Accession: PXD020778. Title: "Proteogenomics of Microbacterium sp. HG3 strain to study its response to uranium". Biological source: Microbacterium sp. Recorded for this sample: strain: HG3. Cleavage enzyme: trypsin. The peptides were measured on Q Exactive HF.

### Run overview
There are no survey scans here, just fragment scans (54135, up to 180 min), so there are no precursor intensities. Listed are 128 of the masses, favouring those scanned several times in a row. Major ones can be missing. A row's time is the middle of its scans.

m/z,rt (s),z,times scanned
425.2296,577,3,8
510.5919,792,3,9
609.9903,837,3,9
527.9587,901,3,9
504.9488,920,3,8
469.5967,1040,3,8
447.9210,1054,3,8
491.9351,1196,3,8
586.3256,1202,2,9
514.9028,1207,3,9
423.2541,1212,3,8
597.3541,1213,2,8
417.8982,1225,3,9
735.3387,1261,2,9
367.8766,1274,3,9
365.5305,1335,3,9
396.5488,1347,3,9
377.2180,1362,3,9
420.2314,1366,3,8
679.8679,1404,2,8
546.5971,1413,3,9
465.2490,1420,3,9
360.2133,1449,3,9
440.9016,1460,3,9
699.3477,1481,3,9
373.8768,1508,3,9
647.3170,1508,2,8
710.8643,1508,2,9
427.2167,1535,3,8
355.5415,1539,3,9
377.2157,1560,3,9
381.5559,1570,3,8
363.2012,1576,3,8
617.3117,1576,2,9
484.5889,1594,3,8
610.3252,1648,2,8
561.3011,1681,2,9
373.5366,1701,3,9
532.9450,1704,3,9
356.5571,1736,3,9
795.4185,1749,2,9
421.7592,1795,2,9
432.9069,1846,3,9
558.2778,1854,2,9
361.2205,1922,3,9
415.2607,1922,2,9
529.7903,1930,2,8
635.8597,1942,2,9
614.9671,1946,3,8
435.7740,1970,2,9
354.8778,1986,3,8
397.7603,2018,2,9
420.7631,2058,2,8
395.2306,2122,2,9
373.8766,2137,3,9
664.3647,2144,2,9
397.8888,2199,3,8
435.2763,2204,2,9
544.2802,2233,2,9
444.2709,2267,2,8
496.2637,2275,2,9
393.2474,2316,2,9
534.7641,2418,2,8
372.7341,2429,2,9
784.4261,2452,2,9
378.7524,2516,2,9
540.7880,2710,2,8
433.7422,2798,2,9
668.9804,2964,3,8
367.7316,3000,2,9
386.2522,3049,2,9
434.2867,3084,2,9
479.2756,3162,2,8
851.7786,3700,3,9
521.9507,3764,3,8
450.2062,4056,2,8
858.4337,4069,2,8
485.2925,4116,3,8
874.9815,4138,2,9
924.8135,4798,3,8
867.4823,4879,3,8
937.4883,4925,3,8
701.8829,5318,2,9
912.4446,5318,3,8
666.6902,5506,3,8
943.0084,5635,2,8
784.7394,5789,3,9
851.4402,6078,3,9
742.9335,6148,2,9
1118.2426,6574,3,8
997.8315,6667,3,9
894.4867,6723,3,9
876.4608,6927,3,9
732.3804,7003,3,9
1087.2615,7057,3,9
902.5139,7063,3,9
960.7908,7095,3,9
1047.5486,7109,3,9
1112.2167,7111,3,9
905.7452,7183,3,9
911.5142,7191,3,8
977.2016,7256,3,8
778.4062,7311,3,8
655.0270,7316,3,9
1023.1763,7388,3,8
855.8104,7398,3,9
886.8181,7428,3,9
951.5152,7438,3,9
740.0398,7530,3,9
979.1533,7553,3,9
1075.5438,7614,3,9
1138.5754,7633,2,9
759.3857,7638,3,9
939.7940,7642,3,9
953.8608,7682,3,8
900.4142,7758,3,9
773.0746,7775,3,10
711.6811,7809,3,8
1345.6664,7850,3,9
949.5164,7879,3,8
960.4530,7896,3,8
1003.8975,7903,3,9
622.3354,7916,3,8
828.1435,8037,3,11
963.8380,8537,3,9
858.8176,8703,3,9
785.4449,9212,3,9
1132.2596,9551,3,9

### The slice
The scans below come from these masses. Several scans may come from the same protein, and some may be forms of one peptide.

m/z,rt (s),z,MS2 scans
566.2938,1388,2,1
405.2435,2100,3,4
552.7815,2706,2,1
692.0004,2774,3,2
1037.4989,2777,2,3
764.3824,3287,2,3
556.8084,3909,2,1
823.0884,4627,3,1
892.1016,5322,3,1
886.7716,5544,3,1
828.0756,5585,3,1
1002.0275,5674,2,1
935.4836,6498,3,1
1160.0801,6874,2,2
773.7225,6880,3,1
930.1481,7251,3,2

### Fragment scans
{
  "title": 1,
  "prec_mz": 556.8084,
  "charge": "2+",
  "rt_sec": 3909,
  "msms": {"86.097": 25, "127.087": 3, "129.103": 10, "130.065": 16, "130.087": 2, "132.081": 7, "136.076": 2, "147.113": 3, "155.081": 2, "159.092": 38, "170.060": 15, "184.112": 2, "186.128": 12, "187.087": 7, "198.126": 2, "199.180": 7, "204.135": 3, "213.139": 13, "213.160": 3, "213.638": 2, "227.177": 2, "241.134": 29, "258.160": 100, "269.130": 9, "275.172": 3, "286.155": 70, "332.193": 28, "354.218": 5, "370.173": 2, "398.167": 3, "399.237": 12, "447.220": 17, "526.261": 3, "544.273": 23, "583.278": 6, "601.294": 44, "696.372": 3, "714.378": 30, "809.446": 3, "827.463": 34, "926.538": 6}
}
Best match: unassigned

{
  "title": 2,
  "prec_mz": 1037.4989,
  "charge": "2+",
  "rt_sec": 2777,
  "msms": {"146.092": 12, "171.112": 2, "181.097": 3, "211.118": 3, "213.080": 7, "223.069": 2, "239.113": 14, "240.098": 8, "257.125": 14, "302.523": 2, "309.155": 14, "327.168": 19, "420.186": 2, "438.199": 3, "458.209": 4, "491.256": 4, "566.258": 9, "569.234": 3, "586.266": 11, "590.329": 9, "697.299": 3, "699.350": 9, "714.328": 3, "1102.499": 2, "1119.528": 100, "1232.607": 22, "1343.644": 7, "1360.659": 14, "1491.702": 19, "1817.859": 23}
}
Best match: QQPTQMQLPSTEDVNTTR
Confidence: fairly confident
Peak annotations:
  239.113 b2-H2O
  240.098 b2-NH3
  257.125 b2
  309.155 int(QPT-H2O)
  327.168 int(QPT)
  438.199 b4-NH3
  458.209 int(PTQM)
  491.256 y4
  566.258 b5-NH3
  586.266 int(PTQMQ)
  590.329 y5
  697.299 b6-NH3
  699.350 int(PTQMQL)
  714.328 b6
  1102.499 y10-NH3
  1119.528 y10
  1232.607 y11
  1343.644 y12-NH3
  1360.659 y12
  1491.702 y13
  1817.859 y16

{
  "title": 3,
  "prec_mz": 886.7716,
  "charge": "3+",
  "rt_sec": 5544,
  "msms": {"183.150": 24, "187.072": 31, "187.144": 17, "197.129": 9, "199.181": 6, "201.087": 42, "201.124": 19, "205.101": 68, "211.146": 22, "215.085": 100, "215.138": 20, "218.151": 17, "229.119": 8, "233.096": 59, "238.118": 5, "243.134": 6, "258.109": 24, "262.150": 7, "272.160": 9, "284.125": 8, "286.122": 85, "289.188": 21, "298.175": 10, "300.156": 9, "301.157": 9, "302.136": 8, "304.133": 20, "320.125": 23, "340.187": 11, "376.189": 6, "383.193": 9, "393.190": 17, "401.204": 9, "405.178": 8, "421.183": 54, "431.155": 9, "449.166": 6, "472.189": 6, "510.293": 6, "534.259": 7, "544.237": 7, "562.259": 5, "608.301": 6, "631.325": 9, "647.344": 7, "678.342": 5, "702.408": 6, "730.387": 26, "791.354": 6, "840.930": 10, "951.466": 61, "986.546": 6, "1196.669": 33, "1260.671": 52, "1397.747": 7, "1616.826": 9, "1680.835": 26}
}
Best match: MTAEGFDLLPGEHPIVPVM(ox)FGDAAK
Confidence: fairly confident
Source protein: 2-amino-3-ketobutyrate coenzyme A ligase (kbl, A0AAD3X5W5, Microbacterium maritypicum)
Peak annotations:
  183.150 int(LP-CO)
  187.072 int(EG)
  197.129 int(VP)
  201.087 int(AE)
  201.124 y2-NH3
  205.101 a2
  211.146 int(LP)
  215.085 b2-H2O
  218.151 y2
  229.119 int(DL)
  233.096 b2
  258.109 int(AEG)
  272.160 y3-NH3
  284.125 int(PGE)
  286.122 b3-H2O
  289.188 y3
  302.136 int(TAE)
  304.133 b3
  320.125 int(GFD)
  376.189 int(FDL)
  405.178 int(AEGF)
  421.183 int(PGEH)
  449.166 int(EGFD)
  472.189 b5-H2O
  608.301 y6
  631.325 int(PGEHPI)
  840.930 y16(2+)
  951.466 y9
  1196.669 y12-CH4SO
  1260.671 y12
  1397.747 y13
  1680.835 y16

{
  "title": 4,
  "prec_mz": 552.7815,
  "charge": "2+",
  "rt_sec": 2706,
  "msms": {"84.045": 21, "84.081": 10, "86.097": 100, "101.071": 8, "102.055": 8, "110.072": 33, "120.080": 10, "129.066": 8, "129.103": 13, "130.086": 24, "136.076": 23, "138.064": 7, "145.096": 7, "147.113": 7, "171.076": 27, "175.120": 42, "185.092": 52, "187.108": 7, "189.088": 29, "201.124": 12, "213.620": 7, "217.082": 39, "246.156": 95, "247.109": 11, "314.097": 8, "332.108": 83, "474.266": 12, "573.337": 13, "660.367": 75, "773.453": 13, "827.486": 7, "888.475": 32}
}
Best match: TDDLSVIDAR
Confidence: confident
Peak annotations:
  86.097 immonium L/I
  175.120 y1
  187.108 int(SV)
  189.088 a2
  201.124 int(LS)
  217.082 b2
  246.156 y2
  314.097 b3-H2O
  332.108 b3
  474.266 y4
  573.337 y5
  660.367 y6
  773.453 y7
  888.475 y8

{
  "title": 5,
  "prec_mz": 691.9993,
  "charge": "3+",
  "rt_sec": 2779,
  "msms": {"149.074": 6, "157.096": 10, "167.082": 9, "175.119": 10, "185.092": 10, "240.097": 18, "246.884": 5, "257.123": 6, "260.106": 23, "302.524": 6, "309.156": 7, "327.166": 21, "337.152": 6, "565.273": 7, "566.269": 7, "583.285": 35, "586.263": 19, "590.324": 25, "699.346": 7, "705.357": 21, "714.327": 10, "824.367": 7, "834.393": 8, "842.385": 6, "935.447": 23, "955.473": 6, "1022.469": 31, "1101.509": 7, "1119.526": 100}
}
The same neutral mass as scan 2, in a different charge state and at about the same time. The peaks in common include scan 2's b2, b6, y5 and y10.
Best match: QQPTQMQLPSTEDVNTTR
Confidence: confident
Peak annotations:
  157.096 int(PS-CO)
  167.082 int(PS-H2O)
  175.119 y1
  185.092 int(PS)
  240.097 b2-NH3
  257.123 b2
  260.106 int(QM)
  309.156 int(QPT-H2O)
  327.166 int(QPT)
  337.152 b3-NH3
  565.273 b5-H2O
  583.285 b5
  586.263 int(PTQMQ)
  590.324 y5
  699.346 int(PTQMQL)
  705.357 y6
  714.327 b6
  824.367 b7-H2O
  834.393 y7
  842.385 b7
  935.447 y8
  955.473 b8
  1022.469 y9
  1101.509 y10-H2O
  1119.526 y10

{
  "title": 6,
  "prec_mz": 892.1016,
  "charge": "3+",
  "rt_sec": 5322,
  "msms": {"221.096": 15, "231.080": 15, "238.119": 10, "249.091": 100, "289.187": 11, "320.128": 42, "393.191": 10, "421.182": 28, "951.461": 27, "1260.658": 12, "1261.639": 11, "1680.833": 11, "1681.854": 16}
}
Relative to scan 3, this peptide measures about 15.99 Da heavier. Shared peaks include that scan's y3, y9, y12 and y16. Shifted by that mass: scan 3's b2 to 249.091, b3 to 320.128.
Best match: M(ox)TAEGFDLLPGEHPIVPVM(ox)FGDAAK
Confidence: fairly confident
Source protein: 2-amino-3-ketobutyrate coenzyme A ligase (kbl, A0AAD3X5W5, Microbacterium maritypicum)
Peak annotations:
  221.096 a2
  231.080 b2-H2O
  249.091 b2
  289.187 y3
  320.128 b3
  421.182 int(PGEH)
  951.461 y9
  1260.658 y12
  1680.833 y16

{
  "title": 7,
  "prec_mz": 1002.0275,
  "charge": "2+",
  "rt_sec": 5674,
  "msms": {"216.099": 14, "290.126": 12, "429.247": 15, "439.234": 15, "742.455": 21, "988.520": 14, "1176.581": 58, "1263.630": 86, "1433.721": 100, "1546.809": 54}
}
Best match: AGSQLLGLSGMMDGQVAVIR
Confidence: fairly confident
Source protein: Delta-aminolevulinic acid dehydratase (hemB, A0AAJ6AP94, Microbacterium maritypicum)
Peak annotations:
  216.099 b3
  439.234 b5-H2O
  742.455 y7
  988.520 y9
  1176.581 y11
  1263.630 y12
  1433.721 y14
  1546.809 y15

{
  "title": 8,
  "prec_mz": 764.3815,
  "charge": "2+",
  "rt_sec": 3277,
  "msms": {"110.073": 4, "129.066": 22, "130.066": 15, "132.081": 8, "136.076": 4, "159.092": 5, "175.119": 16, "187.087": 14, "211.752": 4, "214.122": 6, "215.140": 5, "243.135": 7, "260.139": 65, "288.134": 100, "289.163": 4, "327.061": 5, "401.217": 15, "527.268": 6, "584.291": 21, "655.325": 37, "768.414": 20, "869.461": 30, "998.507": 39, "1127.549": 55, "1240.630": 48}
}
Best match: TWLEETLAGHTNR
Confidence: confident
Peak annotations:
  110.073 immonium H
  129.066 int(AG)
  159.092 immonium W
  175.119 y1
  215.140 int(TL)
  243.135 int(LE)
  260.139 a2
  288.134 b2
  289.163 y2
  401.217 b3
  527.268 y4
  584.291 y5
  655.325 y6
  768.414 y7
  869.461 y8
  998.507 y9
  1127.549 y10
  1240.630 y11

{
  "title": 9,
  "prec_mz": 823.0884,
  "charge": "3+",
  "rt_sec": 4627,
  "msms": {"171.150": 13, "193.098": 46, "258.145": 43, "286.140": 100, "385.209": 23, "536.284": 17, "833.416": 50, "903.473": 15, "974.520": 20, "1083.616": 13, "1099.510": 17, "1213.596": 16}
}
Best match: DGLVVESGTVAQVLHEPAEPYTR
Confidence: tentative
Peak annotations:
  258.145 a3
  286.140 b3
  385.209 b4
  536.284 y4
  833.416 y7
  1099.510 y9

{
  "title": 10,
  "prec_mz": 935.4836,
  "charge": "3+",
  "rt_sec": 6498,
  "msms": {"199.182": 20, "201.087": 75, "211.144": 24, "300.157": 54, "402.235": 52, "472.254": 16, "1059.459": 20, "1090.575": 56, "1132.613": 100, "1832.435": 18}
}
Best match: EAVVDEAEGADIVM(ox)VKPAMAFLDVLR
Confidence: tentative
Source protein: Delta-aminolevulinic acid dehydratase (hemB, A0AAJ6AP94, Microbacterium maritypicum), if the peptide is right
Peak annotations:
  201.087 b2
  300.157 b3
  1132.613 y10

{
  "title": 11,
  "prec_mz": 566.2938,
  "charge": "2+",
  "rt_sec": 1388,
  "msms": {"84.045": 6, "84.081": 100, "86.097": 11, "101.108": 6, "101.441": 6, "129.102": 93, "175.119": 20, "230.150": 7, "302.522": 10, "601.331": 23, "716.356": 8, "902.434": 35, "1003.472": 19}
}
Best match: KTWDSLPER
Confidence: confident
Source protein: Dihydrofolate reductase (PWF71_09595, A0AAJ5SHK0, Microbacterium maritypicum)
Peak annotations:
  84.045 immonium E-H2O
  84.081 immonium K-NH3
  86.097 immonium L/I
  101.108 a1
  175.119 y1
  230.150 b2
  601.331 y5
  716.356 y6
  902.434 y7
  1003.472 y8

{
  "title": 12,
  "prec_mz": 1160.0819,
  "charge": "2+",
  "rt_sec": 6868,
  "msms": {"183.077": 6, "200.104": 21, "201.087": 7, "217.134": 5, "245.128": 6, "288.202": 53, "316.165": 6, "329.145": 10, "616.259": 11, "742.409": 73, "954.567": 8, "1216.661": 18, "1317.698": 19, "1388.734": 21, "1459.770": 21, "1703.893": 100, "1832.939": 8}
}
Best match: AQESAEPFAATFDLVPEIDIR
Confidence: confident
Peak annotations:
  183.077 b2-NH3
  200.104 b2
  201.087 int(AE)
  217.134 int(PF-CO)
  245.128 int(PF)
  288.202 y2
  316.165 int(PFA)
  329.145 b3
  616.259 b6
  742.409 y6
  954.567 y8
  1216.661 y10
  1317.698 y11
  1388.734 y12
  1459.770 y13
  1703.893 y15
  1832.939 y16

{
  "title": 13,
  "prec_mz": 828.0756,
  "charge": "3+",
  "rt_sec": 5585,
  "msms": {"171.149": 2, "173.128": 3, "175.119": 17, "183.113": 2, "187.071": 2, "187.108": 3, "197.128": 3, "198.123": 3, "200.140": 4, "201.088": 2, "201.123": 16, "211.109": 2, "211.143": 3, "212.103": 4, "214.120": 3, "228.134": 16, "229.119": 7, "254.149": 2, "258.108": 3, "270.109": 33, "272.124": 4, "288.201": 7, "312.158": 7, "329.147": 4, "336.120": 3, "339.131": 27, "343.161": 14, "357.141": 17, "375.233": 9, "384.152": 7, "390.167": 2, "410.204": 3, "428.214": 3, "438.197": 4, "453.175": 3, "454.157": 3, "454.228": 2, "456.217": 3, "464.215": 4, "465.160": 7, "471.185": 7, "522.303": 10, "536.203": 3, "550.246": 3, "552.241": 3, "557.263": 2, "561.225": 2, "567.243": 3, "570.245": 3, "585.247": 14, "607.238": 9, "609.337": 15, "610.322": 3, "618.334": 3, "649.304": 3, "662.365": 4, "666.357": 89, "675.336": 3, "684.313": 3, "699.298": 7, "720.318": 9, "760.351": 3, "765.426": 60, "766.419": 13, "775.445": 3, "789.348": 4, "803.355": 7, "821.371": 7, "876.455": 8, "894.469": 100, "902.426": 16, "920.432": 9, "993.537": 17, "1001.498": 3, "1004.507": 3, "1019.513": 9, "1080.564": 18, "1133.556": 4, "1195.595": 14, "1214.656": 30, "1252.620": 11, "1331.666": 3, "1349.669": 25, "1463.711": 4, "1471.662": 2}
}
Best match: AAEGYDITVVNPGDSVEVGSFSLR
Confidence: confident
Peak annotations:
  173.128 int(TV-CO)
  175.119 y1
  183.113 int(TV-H2O)
  187.071 int(EG)
  187.108 int(SV)
  201.088 int(AE)
  201.123 int(TV)
  212.103 int(NP)
  214.120 int(VN)
  229.119 int(DI)
  258.108 int(AEG)
  270.109 int(PGD)
  272.124 b3
  288.201 y2
  329.147 b4
  336.120 int(GYD)
  357.141 int(PGDS)
  375.233 y3
  384.152 int(NPGD)
  465.160 int(EGYD)
  522.303 y4
  607.238 b6
  609.337 y5
  666.357 y6
  675.336 y13(2+)
  720.318 b7
  765.426 y7
  803.355 b8-H2O
  821.371 b8
  876.455 y8-H2O
  894.469 y8
  902.426 b9-H2O
  920.432 b9
  993.537 y9
  1001.498 b10-H2O
  1019.513 b10
  1080.564 y10
  1133.556 b11
  1195.595 y11
  1252.620 y12
  1331.666 y13-H2O
  1349.669 y13
  1463.711 y14
  1471.662 b15-H2O
Probably co-isolated: NLDVPLNDIPAAFTR, charge 2, m/z 828.44; its peaks: b2 228.134, b3 343.161, y6 662.365, y7 775.445, y11 1214.656

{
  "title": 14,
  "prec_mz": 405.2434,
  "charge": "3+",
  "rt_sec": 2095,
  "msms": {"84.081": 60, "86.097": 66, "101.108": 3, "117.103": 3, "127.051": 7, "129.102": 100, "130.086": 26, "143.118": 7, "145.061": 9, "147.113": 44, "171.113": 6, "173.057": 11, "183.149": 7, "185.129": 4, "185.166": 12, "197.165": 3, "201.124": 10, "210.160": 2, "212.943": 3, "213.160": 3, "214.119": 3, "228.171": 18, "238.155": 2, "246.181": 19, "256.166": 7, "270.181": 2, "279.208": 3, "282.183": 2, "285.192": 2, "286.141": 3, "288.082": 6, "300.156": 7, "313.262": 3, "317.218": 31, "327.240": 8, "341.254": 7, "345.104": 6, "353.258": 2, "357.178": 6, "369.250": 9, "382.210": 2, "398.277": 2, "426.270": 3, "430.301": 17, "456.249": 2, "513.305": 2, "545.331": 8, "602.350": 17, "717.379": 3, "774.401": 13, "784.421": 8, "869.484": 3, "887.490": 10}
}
Best match: unidentified

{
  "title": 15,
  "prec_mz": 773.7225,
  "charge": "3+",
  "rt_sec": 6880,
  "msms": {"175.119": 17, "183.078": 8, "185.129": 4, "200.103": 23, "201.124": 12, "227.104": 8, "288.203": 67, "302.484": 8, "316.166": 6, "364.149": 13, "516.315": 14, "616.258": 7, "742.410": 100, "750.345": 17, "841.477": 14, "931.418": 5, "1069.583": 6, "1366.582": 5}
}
Same neutral mass as scan 12, at another charge and at about the same time. The peaks in common include that scan's b2, b6, y2 and y6.
Best match: AQESAEPFAATFDLVPEIDIR
Confidence: fairly confident
Peak annotations:
  175.119 y1
  183.078 b2-NH3
  200.103 b2
  227.104 int(EP)
  288.203 y2
  316.166 int(PFA)
  364.149 int(TFD)
  516.315 y4
  616.258 b6
  742.410 y6
  841.477 y7
  931.418 b9
  1069.583 y9

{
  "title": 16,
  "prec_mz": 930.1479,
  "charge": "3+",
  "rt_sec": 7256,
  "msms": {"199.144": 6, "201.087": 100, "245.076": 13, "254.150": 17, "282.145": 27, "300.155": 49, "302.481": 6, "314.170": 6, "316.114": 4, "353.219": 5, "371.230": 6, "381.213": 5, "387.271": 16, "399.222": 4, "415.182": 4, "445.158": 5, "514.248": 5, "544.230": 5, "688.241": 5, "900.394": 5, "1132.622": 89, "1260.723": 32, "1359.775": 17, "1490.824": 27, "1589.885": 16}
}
Best match: EAVVDEAEGADIVMVKPAMAFLDVLR
Confidence: fairly confident
Source protein: Delta-aminolevulinic acid dehydratase (hemB, A0AAJ6AP94, Microbacterium maritypicum)
Peak annotations:
  199.144 int(VV)
  201.087 b2
  245.076 int(DE)
  282.145 b3-H2O
  300.155 b3
  314.170 int(VVD)
  316.114 int(DEA)
  371.230 a4
  381.213 b4-H2O
  387.271 y3
  399.222 b4
  415.182 int(VDEA)
  445.158 int(DEAE)
  514.248 b5
  900.394 b9
  1132.622 y10
  1260.723 y11
  1359.775 y12
  1490.824 y13
  1589.885 y14

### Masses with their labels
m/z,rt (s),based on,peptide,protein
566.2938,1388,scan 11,KTWDSLPER,Dihydrofolate reductase (A0AAJ5SHK0)
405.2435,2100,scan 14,not assigned,-
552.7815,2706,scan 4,TDDLSVIDAR,-
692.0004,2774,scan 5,QQPTQMQLPSTEDVNTTR,-
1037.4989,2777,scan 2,QQPTQMQLPSTEDVNTTR,-
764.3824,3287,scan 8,TWLEETLAGHTNR,-
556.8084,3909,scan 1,not assigned,-
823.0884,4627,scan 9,DGLVVESGTVAQVLHEPAEPYTR (uncertain),-
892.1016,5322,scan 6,M(ox)TAEGFDLLPGEHPIVPVM(ox)FGDAAK,kbl
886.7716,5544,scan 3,MTAEGFDLLPGEHPIVPVM(ox)FGDAAK,kbl
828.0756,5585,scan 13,AAEGYDITVVNPGDSVEVGSFSLR,-
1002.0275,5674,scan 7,AGSQLLGLSGMMDGQVAVIR,hemB
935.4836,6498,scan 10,EAVVDEAEGADIVM(ox)VKPAMAFLDVLR (uncertain),"hemB, if the peptide is right"
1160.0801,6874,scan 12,AQESAEPFAATFDLVPEIDIR,-
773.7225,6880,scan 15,AQESAEPFAATFDLVPEIDIR,-
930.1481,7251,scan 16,EAVVDEAEGADIVMVKPAMAFLDVLR,hemB

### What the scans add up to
- Scans 7 and 16: 2 peptides of Delta-aminolevulinic acid dehydratase (hemB, A0AAJ6AP94, Microbacterium maritypicum). These scans cover residues 159-178 and 234-259 of its 325 residues. Scan 10 may belong here too.